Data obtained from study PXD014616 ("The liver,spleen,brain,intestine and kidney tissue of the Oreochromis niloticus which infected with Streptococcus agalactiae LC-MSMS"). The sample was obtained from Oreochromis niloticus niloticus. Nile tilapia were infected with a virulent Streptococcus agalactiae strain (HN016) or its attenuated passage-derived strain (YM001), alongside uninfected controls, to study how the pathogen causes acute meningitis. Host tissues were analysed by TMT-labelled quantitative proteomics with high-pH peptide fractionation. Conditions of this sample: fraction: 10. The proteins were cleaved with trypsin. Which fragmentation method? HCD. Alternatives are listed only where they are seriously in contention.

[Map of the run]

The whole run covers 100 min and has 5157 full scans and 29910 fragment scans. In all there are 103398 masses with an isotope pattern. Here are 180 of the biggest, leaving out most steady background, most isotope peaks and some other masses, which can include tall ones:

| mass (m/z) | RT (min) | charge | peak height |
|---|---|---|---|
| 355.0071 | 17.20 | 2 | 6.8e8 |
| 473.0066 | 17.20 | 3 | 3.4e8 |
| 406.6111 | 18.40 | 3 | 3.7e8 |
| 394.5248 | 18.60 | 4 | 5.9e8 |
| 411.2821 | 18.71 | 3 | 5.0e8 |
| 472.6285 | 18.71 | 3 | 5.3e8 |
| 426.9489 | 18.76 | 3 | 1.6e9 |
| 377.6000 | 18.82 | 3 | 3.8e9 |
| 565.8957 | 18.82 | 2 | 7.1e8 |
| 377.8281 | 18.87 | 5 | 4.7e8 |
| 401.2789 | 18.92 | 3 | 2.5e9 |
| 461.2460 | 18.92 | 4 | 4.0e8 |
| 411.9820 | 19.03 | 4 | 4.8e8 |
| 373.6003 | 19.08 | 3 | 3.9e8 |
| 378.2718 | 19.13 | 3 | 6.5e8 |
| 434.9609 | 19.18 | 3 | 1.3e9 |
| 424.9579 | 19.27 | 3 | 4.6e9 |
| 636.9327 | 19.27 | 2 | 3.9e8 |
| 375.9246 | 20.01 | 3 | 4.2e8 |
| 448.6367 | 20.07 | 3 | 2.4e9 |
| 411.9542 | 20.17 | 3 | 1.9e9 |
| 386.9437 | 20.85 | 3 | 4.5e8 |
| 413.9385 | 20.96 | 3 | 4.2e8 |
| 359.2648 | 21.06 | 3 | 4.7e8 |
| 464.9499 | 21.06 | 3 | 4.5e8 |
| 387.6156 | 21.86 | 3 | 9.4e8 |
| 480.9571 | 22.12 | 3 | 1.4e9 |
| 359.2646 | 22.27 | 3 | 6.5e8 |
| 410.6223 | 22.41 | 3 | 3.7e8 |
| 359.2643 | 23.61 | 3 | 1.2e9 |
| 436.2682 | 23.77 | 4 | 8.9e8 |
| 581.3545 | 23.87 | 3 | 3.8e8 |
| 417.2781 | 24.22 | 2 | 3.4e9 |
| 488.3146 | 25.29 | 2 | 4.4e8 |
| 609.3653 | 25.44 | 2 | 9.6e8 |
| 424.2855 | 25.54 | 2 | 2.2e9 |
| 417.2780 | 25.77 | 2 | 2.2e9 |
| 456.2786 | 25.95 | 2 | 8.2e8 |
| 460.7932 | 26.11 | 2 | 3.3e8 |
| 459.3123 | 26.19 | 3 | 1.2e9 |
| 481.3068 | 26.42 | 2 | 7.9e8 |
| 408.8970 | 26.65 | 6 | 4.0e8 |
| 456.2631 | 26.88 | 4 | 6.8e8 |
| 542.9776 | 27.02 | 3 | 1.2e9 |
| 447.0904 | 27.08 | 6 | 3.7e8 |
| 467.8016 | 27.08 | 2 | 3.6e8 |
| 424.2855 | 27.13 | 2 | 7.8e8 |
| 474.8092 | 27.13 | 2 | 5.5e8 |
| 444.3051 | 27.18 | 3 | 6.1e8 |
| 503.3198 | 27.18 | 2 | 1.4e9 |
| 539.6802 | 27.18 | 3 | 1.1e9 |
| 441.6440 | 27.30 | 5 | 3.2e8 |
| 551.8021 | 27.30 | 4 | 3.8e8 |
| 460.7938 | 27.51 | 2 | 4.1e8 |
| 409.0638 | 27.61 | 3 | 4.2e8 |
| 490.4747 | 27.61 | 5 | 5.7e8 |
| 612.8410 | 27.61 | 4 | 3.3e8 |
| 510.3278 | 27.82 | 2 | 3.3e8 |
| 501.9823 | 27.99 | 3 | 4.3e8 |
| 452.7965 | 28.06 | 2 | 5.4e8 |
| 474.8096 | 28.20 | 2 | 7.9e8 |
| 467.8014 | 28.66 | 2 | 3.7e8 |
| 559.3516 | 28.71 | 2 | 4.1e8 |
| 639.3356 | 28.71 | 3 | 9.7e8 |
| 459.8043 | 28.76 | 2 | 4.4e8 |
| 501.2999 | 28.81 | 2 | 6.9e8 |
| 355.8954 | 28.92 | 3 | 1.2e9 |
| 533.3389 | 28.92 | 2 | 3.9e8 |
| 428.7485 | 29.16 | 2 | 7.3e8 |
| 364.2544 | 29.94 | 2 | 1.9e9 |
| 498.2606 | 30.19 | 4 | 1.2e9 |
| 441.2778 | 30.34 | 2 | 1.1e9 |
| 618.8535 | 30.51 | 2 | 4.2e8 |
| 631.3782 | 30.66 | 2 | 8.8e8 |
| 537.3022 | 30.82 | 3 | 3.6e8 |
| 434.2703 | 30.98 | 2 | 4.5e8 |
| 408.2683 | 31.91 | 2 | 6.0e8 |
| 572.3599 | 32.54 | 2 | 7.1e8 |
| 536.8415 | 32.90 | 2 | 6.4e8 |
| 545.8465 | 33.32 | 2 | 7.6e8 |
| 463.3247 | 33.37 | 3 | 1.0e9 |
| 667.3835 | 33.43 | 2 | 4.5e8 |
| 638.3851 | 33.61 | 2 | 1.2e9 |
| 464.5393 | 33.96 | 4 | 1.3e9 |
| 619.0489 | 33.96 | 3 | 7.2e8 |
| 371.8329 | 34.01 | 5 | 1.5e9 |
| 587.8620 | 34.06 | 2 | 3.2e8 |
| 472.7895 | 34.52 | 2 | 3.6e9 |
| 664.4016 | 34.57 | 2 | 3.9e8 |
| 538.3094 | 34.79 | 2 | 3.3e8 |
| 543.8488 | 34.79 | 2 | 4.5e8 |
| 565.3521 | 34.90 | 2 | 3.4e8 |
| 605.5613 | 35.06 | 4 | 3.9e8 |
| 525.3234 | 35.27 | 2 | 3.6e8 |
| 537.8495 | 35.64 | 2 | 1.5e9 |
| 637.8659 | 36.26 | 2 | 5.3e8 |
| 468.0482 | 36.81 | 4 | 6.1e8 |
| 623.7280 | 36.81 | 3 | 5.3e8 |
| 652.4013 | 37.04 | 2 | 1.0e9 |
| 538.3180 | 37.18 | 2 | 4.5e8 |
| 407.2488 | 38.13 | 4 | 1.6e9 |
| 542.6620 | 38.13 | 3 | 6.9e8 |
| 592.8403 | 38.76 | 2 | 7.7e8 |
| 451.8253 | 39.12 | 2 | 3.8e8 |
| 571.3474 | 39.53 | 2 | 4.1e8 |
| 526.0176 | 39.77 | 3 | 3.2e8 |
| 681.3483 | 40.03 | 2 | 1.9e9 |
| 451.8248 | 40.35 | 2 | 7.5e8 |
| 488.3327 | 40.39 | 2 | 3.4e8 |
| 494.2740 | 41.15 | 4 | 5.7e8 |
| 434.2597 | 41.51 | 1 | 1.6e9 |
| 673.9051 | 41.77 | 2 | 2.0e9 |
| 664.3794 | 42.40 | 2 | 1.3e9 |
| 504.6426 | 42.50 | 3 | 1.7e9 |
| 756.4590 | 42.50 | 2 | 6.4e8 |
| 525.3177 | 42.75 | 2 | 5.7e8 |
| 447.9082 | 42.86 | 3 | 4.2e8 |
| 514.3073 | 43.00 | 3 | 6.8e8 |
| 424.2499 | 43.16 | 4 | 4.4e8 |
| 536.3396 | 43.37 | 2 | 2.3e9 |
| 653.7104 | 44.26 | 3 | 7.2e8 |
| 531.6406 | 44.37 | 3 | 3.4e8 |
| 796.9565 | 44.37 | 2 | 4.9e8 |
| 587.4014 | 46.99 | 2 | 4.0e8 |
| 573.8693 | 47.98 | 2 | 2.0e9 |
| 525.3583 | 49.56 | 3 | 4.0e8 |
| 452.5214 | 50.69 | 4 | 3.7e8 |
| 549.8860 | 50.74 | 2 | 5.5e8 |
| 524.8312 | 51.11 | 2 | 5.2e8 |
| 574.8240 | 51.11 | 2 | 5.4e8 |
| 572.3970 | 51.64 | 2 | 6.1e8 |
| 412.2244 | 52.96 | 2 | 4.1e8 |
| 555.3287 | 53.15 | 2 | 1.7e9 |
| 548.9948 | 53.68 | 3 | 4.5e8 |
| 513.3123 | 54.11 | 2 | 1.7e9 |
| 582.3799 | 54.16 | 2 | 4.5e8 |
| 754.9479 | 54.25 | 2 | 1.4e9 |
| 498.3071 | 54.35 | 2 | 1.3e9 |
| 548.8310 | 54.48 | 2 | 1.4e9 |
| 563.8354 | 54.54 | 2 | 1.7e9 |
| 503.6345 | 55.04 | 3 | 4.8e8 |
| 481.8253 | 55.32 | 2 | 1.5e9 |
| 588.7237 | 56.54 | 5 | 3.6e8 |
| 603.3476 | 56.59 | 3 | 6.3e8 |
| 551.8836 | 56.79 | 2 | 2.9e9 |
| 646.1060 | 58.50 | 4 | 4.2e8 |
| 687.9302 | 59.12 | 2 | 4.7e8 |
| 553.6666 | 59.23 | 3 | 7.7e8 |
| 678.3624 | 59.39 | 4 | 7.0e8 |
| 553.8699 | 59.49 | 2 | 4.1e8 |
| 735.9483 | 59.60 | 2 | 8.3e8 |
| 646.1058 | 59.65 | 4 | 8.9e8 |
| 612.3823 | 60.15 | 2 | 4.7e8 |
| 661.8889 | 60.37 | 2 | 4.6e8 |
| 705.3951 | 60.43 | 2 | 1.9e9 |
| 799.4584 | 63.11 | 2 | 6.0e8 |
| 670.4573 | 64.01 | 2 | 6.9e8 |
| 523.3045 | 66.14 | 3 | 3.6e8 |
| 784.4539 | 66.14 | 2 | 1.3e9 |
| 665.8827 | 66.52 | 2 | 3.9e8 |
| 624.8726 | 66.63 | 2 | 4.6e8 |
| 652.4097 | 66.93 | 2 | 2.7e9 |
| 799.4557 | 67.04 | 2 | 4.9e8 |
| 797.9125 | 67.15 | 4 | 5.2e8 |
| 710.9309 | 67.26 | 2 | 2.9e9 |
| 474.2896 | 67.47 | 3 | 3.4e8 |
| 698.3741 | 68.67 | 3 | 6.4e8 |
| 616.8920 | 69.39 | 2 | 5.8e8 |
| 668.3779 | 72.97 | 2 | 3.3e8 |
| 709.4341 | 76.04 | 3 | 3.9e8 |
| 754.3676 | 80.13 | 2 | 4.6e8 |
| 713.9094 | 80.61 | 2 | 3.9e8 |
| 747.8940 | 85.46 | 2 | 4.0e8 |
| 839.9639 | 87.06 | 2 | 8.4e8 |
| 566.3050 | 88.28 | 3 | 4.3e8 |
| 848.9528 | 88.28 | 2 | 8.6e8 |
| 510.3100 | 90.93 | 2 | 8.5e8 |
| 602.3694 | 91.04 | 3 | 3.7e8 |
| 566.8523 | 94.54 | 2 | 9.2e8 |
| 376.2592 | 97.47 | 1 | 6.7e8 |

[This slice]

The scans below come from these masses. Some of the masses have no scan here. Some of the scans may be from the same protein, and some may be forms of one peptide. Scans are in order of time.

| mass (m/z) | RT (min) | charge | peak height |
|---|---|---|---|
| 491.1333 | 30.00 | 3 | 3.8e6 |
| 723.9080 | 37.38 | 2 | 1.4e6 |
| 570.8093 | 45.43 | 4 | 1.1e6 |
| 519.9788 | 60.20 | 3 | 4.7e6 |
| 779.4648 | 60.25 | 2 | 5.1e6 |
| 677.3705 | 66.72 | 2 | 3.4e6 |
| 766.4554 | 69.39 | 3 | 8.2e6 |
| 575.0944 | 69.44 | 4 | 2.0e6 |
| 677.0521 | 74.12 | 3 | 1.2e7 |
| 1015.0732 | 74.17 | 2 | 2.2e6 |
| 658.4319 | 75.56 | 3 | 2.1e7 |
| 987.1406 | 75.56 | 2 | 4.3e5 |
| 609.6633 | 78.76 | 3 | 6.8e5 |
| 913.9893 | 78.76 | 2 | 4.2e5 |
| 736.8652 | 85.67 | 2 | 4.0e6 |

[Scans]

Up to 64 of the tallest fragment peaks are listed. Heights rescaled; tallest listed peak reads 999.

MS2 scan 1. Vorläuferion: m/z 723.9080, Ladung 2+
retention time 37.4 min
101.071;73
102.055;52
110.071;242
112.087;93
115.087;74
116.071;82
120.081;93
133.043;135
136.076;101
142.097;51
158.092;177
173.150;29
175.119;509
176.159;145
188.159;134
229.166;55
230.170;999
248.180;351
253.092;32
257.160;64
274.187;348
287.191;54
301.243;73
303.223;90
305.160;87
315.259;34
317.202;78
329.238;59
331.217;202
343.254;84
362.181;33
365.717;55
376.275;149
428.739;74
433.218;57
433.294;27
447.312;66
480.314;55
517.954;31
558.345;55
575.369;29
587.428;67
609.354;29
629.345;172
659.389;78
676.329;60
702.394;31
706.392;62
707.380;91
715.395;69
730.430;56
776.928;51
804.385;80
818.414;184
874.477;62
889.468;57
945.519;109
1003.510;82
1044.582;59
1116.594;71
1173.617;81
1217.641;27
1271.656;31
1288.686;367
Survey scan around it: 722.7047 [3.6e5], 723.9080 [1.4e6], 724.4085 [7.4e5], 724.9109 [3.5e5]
Possible identities: {"[TMT6plex]-TINTASGAVEVR": "99%"}
Assigned peaks:
- intact tag, 230.170
- y1, 175.119
- y2, 274.187
- b1, 331.217
- y1-NH3, 158.092
- b8, 945.519
- immonium R-NH3, 112.087
- a1, 303.223
- y10, 1003.510
- b10, 1173.617
- b4, 659.389
- y11, 1116.594
- p-NH3++, 715.395
- y2-NH3, 257.160
- b7, 874.477
- b9, 1044.582
- y9, 889.468
- b5, 730.430
- b3, 558.345
- immonium E, 102.055

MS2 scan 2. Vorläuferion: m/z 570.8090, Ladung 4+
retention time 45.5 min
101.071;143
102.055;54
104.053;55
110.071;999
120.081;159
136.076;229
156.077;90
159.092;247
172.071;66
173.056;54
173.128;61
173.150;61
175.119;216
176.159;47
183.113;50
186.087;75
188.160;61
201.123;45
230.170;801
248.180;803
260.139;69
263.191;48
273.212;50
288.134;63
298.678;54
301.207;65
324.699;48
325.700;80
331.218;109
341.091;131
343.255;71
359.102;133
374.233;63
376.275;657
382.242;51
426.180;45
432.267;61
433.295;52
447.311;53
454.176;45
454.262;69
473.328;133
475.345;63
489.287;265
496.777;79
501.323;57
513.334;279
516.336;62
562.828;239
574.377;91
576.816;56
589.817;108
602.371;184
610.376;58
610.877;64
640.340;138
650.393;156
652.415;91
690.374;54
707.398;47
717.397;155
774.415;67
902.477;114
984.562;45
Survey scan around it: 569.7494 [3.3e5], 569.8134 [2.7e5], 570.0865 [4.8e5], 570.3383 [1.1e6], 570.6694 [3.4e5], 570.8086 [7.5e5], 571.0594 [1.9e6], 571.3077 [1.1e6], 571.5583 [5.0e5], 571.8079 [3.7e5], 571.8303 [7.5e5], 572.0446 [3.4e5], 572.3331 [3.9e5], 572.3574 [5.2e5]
Possible identities: {"[TMT6plex]-TTGLDGQVTWNDIHHK[TMT6plex]": "99%"}
Assigned peaks:
- immonium H, 110.071
- intact tag, 230.170
- y1, 376.275
- y2, 513.334
- b3, 489.287
- immonium W, 159.092
- b4, 602.371
- y3, 650.393
- b5, 717.397
- immonium Q, 101.071
- y8++, 640.340
- b7, 902.477
- b1, 331.218
- y7++, 589.817
- a4, 574.377
- y3++, 325.700
- y6++, 496.777
- internal-GQ, 186.087
- internal-TW-CO, 260.139
- b6, 774.415
- internal-TW, 288.134
- internal-VT-CO, 173.128
- b2, 432.267
- internal-DG, 173.056
- y4++, 382.242
- internal-VT-H2O, 183.113
- internal-VT, 201.123

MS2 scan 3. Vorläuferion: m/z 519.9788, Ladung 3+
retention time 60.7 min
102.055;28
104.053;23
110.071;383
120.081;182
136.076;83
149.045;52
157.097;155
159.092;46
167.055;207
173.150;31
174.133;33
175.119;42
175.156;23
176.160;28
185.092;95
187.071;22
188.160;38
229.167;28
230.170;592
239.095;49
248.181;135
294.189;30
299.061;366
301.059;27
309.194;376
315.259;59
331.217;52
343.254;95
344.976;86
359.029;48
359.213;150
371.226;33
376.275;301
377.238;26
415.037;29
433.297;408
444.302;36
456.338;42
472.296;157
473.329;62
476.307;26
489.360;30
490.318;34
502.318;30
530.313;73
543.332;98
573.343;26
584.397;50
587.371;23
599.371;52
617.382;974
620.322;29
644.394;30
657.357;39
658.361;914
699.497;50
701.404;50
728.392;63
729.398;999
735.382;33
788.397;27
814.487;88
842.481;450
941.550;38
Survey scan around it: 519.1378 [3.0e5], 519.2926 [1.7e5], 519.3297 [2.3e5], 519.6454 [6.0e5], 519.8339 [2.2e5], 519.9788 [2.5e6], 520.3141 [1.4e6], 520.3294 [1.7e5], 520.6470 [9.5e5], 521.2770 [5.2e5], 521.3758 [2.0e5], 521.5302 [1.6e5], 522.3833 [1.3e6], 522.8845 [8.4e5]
Possible identities: {"[TMT6plex]-ELADALVPSGK[TMT6plex]": "99%"}
Assigned peaks:
- b5, 729.398
- y4, 617.382
- b4, 658.361
- intact tag, 230.170
- b6, 842.481
- y2, 433.297
- y4++, 309.194
- y1, 376.275
- b2, 472.296
- internal-PS-CO, 157.097
- b1, 359.213
- b3, 543.332
- internal-PS, 185.092
- a6, 814.487
- a1, 331.217
- y4-H2O, 599.371
- a5, 701.404
- b7, 941.550
- a2, 444.302
- y3-H2O, 502.318
- immonium E, 102.055
- internal-AD, 187.071

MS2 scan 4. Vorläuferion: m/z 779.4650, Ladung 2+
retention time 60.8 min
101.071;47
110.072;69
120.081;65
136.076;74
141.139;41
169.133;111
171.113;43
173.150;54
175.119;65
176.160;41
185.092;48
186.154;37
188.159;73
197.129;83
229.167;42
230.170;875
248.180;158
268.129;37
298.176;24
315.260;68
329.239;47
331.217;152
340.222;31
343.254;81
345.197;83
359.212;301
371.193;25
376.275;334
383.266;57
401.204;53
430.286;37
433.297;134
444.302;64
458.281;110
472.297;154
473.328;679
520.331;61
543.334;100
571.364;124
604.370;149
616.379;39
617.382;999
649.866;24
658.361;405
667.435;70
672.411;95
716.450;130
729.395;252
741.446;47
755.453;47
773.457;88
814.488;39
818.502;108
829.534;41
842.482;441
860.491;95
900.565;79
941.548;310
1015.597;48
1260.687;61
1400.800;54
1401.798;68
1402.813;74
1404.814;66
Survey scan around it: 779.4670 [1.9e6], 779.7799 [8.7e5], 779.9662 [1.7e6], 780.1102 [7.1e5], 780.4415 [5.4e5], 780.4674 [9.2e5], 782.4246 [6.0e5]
The same neutral mass as scan 3, in a different charge state and at about the same time. Shared peaks include that scan's b3, b4, b5, b6, b7, y1, y2 and y4.
Possible identities: {"[TMT6plex]-ELADALVPSGK[TMT6plex]": "99%"}
Assigned peaks:
- y4, 617.382
- intact tag, 230.170
- b6, 842.482
- b4, 658.361
- y1, 376.275
- b7, 941.548
- b1, 359.212
- b5, 729.395
- b2, 472.297
- a1, 331.217
- y2, 433.297
- y5, 716.450
- internal-VP-CO, 169.133
- b3, 543.334
- internal-VP, 197.129
- y7, 900.565
- a2, 444.302
- y3, 520.331
- internal-PS, 185.092
- y8, 1015.597
- y6, 829.534
- a6, 814.488
- internal-LADA, 371.193

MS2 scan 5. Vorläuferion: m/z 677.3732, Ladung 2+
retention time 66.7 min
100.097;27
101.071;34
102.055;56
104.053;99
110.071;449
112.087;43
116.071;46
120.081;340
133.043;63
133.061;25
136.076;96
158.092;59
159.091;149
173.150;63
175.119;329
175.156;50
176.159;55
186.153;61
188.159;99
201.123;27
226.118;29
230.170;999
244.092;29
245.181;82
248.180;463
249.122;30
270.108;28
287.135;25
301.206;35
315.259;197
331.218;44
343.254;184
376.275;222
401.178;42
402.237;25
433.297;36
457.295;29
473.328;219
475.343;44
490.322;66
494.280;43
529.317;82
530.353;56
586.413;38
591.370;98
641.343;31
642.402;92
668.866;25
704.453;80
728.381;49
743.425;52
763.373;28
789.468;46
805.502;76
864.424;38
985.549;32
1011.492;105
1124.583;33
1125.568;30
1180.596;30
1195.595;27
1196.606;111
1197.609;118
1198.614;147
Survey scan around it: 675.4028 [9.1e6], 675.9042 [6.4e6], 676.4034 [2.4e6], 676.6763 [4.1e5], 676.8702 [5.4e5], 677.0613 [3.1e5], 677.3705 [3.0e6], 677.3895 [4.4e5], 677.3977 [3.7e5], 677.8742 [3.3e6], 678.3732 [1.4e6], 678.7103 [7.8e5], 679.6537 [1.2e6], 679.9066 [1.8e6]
Possible identities: {"[TMT6plex]-IFTLTMNER": "99%"}
Assigned peaks:
- intact tag, 230.170
- immonium F, 120.081
- y1, 175.119
- a1, 315.259
- b1, 343.254
- y8, 1011.492
- immonium M, 104.053
- b3, 591.370
- b4, 704.453
- b5, 805.502
- b2, 490.322
- y1-NH3, 158.092
- immonium E, 102.055
- immonium R-NH3, 112.087
- y3-NH3, 401.178
- y7, 864.424
- y6, 763.373
- y2-NH3, 287.135
- p-NH3++, 668.866

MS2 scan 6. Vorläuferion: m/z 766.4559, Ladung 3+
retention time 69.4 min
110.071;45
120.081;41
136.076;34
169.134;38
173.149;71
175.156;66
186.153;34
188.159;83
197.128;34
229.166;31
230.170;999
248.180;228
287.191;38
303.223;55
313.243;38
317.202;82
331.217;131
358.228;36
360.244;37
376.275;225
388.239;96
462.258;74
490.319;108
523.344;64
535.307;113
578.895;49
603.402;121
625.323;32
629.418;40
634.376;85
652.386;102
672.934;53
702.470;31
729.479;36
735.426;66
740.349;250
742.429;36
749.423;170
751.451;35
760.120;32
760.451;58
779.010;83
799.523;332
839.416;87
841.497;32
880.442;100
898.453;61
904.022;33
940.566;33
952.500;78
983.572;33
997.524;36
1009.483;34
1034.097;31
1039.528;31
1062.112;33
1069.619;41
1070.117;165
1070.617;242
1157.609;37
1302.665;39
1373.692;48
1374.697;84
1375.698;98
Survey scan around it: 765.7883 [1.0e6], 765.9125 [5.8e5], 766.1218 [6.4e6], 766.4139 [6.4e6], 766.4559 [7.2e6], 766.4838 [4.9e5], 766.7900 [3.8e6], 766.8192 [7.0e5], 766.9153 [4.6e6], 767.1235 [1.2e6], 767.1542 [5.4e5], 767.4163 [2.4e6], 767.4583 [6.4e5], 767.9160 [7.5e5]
Possible identities: {"[TMT6plex]-TMYDVLSTK[TMT6plex]PVLNK[TMT6plex] at M+1": "99%"}
Assigned peaks:
- intact tag, 230.170
- y5, 799.523
- b4, 740.349
- y1, 376.275
- b9++, 749.423
- b1, 331.217
- y3, 603.402
- y2, 490.319
- b5, 839.416
- y10++, 779.010
- b6, 952.500
- b2, 462.258
- p-NH3+++, 760.451
- a1, 303.223
- y8++, 672.934
- y6++, 578.895
- y7++, 629.418
- y9++, 729.479
- immonium Y, 136.076
- y13++, 983.572
- b12++, 904.022
- p-H2O+++, 760.120
- b3, 625.323
- b7, 1039.528
- y4, 702.470

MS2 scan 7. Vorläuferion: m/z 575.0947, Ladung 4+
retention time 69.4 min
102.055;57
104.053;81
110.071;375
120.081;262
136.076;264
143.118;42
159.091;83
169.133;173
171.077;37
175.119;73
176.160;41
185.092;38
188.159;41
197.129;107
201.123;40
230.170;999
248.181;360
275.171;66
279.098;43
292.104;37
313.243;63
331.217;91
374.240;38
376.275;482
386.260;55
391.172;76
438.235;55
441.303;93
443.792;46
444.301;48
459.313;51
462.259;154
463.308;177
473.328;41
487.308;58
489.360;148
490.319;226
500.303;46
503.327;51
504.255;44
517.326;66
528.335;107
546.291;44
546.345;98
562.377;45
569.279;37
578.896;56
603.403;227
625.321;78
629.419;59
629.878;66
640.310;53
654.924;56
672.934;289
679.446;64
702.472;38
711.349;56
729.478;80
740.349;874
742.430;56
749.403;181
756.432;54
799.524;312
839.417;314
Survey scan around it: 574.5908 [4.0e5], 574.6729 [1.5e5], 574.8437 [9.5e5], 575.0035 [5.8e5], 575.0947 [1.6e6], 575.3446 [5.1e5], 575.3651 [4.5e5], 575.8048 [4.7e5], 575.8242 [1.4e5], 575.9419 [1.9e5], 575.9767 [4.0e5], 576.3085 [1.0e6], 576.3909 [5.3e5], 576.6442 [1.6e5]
Possible identities: {"[TMT6plex]-TMYDVLSTK[TMT6plex]PVLNK[TMT6plex] at M+1": "99%"}
Assigned peaks:
- intact tag, 230.170
- b4, 740.349
- y1, 376.275
- b5, 839.417
- y5, 799.524
- y8++, 672.934
- immonium Y, 136.076
- y3, 603.403
- y2, 490.319
- internal-PV-CO, 169.133
- b2, 462.259
- internal-STK[TMT6plex]-H2O, 528.335
- internal-PV, 197.129
- internal-STK[TMT6plex], 546.345
- internal-TK[TMT6plex]-H2O, 441.303
- b1, 331.217
- immonium M, 104.053
- y9++, 729.478
- b3, 625.321
- y7++, 629.419
- y6++, 578.896
- internal-TK[TMT6plex], 459.313
- internal-YD, 279.098
- internal-LS, 201.123
- y4, 702.472

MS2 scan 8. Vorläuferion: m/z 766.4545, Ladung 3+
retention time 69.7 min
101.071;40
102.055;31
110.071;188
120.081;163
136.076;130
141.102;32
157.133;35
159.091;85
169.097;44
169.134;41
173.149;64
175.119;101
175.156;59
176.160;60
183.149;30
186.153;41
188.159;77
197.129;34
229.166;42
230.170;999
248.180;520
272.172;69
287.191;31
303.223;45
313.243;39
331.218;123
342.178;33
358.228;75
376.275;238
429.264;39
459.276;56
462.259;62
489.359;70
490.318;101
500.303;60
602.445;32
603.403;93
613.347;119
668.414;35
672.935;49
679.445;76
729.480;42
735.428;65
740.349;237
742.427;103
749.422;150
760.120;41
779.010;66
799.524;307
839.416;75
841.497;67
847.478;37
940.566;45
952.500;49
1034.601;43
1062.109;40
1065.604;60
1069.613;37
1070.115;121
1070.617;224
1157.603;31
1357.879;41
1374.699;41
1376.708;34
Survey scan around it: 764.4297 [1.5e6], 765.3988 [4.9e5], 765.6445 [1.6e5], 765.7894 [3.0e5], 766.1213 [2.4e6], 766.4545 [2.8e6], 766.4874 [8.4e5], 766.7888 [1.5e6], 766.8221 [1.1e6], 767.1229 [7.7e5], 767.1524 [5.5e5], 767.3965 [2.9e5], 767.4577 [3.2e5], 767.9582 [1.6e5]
Possible identities: {"[TMT6plex]-TMYDVLSTK[TMT6plex]PVLNK[TMT6plex] at M+1": "99%"}
Assigned peaks:
- intact tag, 230.170
- y5, 799.524
- y1, 376.275
- b4, 740.349
- b9++, 749.422
- immonium Y, 136.076
- b1, 331.218
- y2, 490.318
- y3, 603.403
- b5, 839.416
- y10++, 779.010
- b2, 462.259
- b6, 952.500
- y8++, 672.935
- a1, 303.223
- y9++, 729.480
- p-H2O+++, 760.120
- b11++, 847.478

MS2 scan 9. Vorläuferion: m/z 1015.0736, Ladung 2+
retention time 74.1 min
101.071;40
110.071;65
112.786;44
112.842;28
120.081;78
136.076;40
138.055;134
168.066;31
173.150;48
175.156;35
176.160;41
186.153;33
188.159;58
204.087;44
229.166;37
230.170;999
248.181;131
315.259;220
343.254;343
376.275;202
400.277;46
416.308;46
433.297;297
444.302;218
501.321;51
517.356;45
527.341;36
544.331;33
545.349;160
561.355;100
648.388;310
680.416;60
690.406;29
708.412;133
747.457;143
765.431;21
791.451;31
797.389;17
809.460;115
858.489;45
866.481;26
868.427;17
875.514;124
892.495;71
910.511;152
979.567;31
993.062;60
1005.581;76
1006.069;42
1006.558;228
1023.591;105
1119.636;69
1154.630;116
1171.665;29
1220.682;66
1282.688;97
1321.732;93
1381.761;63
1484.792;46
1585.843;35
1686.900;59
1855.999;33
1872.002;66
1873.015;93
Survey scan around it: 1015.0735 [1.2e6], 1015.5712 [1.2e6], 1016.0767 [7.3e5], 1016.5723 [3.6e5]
Possible identities: {"[TMT6plex]-LTTYTTLMQVSQGK[TMT6plex]": "99%"}
Assigned peaks:
- intact tag, 230.170
- b1, 343.254
- y4, 648.388
- y2, 433.297
- y7, 1006.558
- a1, 315.259
- b2, 444.302
- y1, 376.275
- b3, 545.349
- b6, 910.511
- y5, 747.457
- b4, 708.412
- y6, 875.514
- b8, 1154.630
- b5, 809.460
- b7, 1023.591
- y3, 561.355
- b9, 1282.688
- y10, 1321.732
- b7-H2O, 1005.581
- b6-H2O, 892.495
- y8, 1119.636
- y9, 1220.682
- b10, 1381.761
- a4, 680.416
- y13, 1686.900
- y11, 1484.792
- a2, 416.308
- a3, 517.356
- y6-NH3, 858.489
- p-H2O++, 1006.069
- immonium Q, 101.071
- immonium Y, 136.076
- b3-H2O, 527.341
- y12, 1585.843
- y3-NH3, 544.331
- b5-H2O, 791.451
- b4-H2O, 690.406

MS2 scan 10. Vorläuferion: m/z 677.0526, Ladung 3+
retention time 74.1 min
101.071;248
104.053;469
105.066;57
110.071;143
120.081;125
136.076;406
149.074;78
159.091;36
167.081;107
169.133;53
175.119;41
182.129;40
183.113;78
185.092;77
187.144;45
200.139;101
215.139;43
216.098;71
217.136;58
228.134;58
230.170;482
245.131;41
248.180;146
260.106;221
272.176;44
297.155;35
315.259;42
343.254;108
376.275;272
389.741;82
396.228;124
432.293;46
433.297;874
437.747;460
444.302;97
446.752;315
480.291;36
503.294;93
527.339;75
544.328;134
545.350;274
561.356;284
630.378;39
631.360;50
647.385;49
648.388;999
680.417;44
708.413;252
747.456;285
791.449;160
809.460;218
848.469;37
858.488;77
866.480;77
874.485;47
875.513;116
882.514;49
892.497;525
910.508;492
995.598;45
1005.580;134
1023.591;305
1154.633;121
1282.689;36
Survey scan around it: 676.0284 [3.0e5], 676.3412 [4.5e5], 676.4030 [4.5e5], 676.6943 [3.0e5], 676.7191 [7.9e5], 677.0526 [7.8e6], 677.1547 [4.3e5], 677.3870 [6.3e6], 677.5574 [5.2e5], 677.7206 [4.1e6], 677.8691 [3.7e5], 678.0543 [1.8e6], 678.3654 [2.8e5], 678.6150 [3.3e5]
The same neutral mass as scan 9, in a different charge state and at about the same time. The peaks in common include scan 9's b8, b9, y1, y2, y3, y4, y5 and y6.
Possible identities: {"[TMT6plex]-LTTYTTLMQVSQGK[TMT6plex]": "99%"}
Assigned peaks:
- y4, 648.388
- y2, 433.297
- b6-H2O, 892.497
- b6, 910.508
- intact tag, 230.170
- immonium M, 104.053
- immonium Y, 136.076
- b7, 1023.591
- y5, 747.456
- y3, 561.356
- b3, 545.350
- y1, 376.275
- b4, 708.413
- immonium Q, 101.071
- internal-MQ, 260.106
- b5, 809.460
- b5-H2O, 791.449
- y3-NH3, 544.328
- b7-H2O, 1005.580
- b8, 1154.633
- y6, 875.513
- b1, 343.254
- internal-QV-CO, 200.139
- b2, 444.302
- y6-NH3, 858.488
- b3-H2O, 527.339
- internal-SQ, 216.098
- internal-QV, 228.134
- internal-LM-CO, 217.136
- y4-NH3, 631.360
- a6, 882.514
- a7, 995.598
- internal-TL-CO, 187.144
- a4, 680.417
- internal-TL, 215.139
- a1, 315.259
- internal-LM, 245.131
- y4-H2O, 630.378
- b9, 1282.689

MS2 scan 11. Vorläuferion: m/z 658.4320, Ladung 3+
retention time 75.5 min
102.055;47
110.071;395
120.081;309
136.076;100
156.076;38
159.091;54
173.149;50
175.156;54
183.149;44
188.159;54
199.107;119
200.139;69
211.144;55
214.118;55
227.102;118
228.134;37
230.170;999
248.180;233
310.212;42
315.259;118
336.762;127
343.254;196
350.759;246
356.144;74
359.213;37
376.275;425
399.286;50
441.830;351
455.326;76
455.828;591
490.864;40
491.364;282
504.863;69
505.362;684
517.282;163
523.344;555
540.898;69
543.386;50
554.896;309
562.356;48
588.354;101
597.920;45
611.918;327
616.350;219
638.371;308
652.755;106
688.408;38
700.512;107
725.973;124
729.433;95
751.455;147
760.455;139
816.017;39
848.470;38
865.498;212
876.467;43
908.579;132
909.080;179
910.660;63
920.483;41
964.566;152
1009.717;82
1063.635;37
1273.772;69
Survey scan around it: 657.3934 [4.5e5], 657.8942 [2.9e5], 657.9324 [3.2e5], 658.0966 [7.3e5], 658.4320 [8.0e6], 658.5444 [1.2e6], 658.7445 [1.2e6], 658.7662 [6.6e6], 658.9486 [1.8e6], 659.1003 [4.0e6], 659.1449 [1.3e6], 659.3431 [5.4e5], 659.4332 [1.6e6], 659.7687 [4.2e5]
Possible identities: {"[TMT6plex]-LK[TMT6plex]PLVVNLDFK[TMT6plex]": "99%"}
Assigned peaks:
- intact tag, 230.170
- b5++, 505.362
- b4++, 455.828
- y2, 523.344
- y1, 376.275
- b7++, 611.918
- immonium F, 120.081
- b6++, 554.896
- y3, 638.371
- b2++, 350.759
- y5, 865.498
- b1, 343.254
- y6, 964.566
- y4, 751.455
- b9++, 725.973
- a1, 315.259
- b2, 700.512
- p-NH3+++, 652.755
- b5, 1009.717
- y9, 1273.772
- internal-NL-CO, 200.139
- internal-PL, 211.144
- internal-VN, 214.118
- b3++, 399.286
- internal-PL-CO, 183.149
- internal-PLV, 310.212
- y10++, 816.017
- y5-NH3, 848.470
- y7, 1063.635
- internal-NL, 228.134
Probable second peptide in the scan: [TMT6plex]-ETGVLTPEEFVAAGDHLVHHC[Carbamidomethyl]PTWK[TMT6plex] [z=5] - b3 517.282, y2 562.356, b4 616.350, b5 729.433, y4 760.455, y5 920.483

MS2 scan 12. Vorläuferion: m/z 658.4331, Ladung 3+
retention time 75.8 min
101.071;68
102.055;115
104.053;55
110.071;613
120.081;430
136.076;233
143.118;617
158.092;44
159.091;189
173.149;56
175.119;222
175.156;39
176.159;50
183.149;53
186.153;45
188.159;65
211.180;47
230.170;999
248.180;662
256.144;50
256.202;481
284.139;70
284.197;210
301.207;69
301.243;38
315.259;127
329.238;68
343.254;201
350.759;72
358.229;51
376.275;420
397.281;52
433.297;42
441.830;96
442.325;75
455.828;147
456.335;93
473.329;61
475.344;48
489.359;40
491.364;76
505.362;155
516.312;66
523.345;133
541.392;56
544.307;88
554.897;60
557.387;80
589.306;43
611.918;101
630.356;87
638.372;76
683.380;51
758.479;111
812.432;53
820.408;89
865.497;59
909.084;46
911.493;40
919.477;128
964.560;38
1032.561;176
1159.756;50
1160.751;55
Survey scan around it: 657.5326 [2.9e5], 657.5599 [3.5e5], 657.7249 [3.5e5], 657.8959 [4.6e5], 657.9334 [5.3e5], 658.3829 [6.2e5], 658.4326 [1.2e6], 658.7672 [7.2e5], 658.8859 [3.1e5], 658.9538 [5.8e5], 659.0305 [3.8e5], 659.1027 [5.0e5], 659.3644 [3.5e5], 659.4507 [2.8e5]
The same precursor as scan 11 and at about the same time. The peaks in common include that scan's b5++, b6++, b7++, y1, y2, y3, y5 and y6.
Possible identities: {"[TMT6plex]-LK[TMT6plex]PLVVNLDFK[TMT6plex]": "99%"}
Assigned peaks:
- intact tag, 230.170
- immonium F, 120.081
- y1, 376.275
- b1, 343.254
- b5++, 505.362
- b4++, 455.828
- y2, 523.345
- a1, 315.259
- b7++, 611.918
- y3, 638.372
- b2++, 350.759
- b6++, 554.897
- y5, 865.497
- y6, 964.560

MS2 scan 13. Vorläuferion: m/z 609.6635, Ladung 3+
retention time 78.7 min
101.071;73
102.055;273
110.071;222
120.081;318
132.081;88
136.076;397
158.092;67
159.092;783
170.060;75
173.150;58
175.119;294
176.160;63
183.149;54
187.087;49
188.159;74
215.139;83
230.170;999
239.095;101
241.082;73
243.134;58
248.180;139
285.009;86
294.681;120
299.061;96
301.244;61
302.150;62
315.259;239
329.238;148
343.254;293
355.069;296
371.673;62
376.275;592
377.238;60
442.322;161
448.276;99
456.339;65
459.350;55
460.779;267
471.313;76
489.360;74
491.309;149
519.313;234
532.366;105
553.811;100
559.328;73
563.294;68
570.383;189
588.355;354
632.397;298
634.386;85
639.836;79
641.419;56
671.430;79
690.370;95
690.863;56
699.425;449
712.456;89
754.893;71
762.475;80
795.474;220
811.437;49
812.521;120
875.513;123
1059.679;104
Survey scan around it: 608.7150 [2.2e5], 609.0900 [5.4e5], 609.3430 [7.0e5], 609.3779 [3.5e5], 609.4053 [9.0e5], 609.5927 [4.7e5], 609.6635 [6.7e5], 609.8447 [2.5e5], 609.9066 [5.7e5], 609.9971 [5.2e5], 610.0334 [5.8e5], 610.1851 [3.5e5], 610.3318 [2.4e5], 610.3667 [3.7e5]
Possible identities: {"[TMT6plex]-FAALYWEEPDK[TMT6plex]": "99%"}
Assigned peaks:
- intact tag, 230.170
- immonium W, 159.092
- y1, 376.275
- immonium Y, 136.076
- y3, 588.355
- immonium F, 120.081
- b4, 632.397
- immonium E, 102.055
- b3, 519.313
- y3++, 294.681
- b2, 448.276
- b1, 377.238

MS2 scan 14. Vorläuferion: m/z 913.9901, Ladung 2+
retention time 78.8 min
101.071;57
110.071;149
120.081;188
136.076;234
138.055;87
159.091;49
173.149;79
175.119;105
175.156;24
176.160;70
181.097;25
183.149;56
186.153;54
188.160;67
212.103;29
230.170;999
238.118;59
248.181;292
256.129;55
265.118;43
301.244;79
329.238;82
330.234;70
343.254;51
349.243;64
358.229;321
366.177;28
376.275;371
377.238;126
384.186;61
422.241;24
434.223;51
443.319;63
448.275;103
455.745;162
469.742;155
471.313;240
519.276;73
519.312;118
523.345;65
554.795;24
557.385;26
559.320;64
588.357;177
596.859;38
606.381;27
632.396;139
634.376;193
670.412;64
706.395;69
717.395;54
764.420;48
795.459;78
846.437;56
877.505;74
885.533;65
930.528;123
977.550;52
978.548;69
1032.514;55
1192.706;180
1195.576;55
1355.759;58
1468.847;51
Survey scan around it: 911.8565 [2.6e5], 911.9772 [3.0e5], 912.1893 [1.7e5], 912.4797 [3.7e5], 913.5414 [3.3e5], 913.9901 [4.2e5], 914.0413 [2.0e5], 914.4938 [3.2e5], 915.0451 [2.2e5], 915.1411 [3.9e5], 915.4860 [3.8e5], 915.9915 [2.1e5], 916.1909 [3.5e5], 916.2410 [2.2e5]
The same neutral mass as scan 13, at another charge and at about the same time. The peaks in common include that scan's b1, b2, b3, b4, y1 and y3.
Possible identities: {"[TMT6plex]-FAALYWEEPDK[TMT6plex]": "99%"}
Assigned peaks:
- intact tag, 230.170
- y1, 376.275
- immonium Y, 136.076
- immonium F, 120.081
- y3, 588.357
- b4, 632.396
- b1, 377.238
- b3, 519.312
- b2, 448.275
- b5, 795.459
- a1, 349.243
- y5, 846.437
- y7, 1195.576
- y6, 1032.514
- y4, 717.395
- immonium W, 159.091

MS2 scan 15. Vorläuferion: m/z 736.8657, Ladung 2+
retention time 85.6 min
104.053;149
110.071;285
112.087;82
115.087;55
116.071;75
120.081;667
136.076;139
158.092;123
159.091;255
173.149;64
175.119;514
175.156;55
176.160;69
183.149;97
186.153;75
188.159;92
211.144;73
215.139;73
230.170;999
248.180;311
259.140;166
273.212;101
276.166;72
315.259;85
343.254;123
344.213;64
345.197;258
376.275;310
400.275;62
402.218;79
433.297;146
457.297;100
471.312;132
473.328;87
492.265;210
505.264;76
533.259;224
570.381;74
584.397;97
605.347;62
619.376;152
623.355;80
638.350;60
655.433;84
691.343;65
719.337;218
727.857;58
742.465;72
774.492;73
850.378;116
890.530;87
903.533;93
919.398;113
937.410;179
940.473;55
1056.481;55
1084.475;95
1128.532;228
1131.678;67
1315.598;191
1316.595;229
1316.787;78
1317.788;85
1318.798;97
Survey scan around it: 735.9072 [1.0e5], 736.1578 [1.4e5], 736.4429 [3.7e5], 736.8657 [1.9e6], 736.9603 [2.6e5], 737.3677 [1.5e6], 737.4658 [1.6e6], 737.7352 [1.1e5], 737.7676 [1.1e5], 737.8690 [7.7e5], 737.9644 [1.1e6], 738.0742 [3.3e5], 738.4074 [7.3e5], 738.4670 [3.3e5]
Possible identities: {"[TMT6plex]-DGMWMSFLTR": "99%"}
Assigned peaks:
- intact tag, 230.170
- immonium F, 120.081
- y1, 175.119
- b1, 345.197
- immonium W, 159.091
- y9, 1128.532
- b3, 533.259
- b4, 719.337
- b6, 937.410
- y2-NH3, 259.140
- immonium M, 104.053
- y1-NH3, 158.092
- b5, 850.378
- b6-H2O, 919.398
- b7, 1084.475
- immonium R-NH3, 112.087
- y5, 623.355
- b2, 402.218
- a3, 505.264
- internal-LT, 215.139
- y2, 276.166
- a4, 691.343
- p-H2O++, 727.857
- y7, 940.473
- a7, 1056.481

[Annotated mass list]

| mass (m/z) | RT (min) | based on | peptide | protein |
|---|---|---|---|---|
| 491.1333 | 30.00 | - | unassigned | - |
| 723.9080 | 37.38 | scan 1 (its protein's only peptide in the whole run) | [TMT6plex]-TINTASGAVEVR | NECAB2 (rests on one peptide) |
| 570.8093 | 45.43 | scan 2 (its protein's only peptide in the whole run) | [TMT6plex]-TTGLDGQVTWNDIHHK[TMT6plex] | E3 ubiquitin-protein ligase (A0A669E030) (rests on one peptide) |
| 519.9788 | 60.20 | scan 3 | [TMT6plex]-ELADALVPSGK[TMT6plex] | ASAH1 |
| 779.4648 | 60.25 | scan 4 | [TMT6plex]-ELADALVPSGK[TMT6plex] | ASAH1 |
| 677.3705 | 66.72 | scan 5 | [TMT6plex]-IFTLTMNER | ASAH1 |
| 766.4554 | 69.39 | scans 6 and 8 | [TMT6plex]-TMYDVLSTK[TMT6plex]PVLNK[TMT6plex] at M+1 | ASAH1 |
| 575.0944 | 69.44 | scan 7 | [TMT6plex]-TMYDVLSTK[TMT6plex]PVLNK[TMT6plex] at M+1 | ASAH1 |
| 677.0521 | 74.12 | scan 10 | [TMT6plex]-LTTYTTLMQVSQGK[TMT6plex] | ASAH1 |
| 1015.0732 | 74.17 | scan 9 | [TMT6plex]-LTTYTTLMQVSQGK[TMT6plex] | ASAH1 |
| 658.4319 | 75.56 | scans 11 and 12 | [TMT6plex]-LK[TMT6plex]PLVVNLDFK[TMT6plex] | ASAH1 |
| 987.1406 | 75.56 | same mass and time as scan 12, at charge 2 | [TMT6plex]-LK[TMT6plex]PLVVNLDFK[TMT6plex] | ASAH1 |
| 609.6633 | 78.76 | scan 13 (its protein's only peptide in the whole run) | [TMT6plex]-FAALYWEEPDK[TMT6plex] | ENPP4 (rests on one peptide) |
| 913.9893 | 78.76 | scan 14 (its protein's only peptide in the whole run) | [TMT6plex]-FAALYWEEPDK[TMT6plex] | ENPP4 (rests on one peptide) |
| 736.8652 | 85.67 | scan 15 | [TMT6plex]-DGMWMSFLTR | ASAH1 |

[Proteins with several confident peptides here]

- Scans 3, 4, 5, 6, 7, 8, 9, 10, 11, 12 and 15: 6 peptides of Acid ceramidase (ASAH1, I3JV80). These scans cover residues 58-68, 158-168, 194-202, 221-230 and 329-356 of its 405 residues.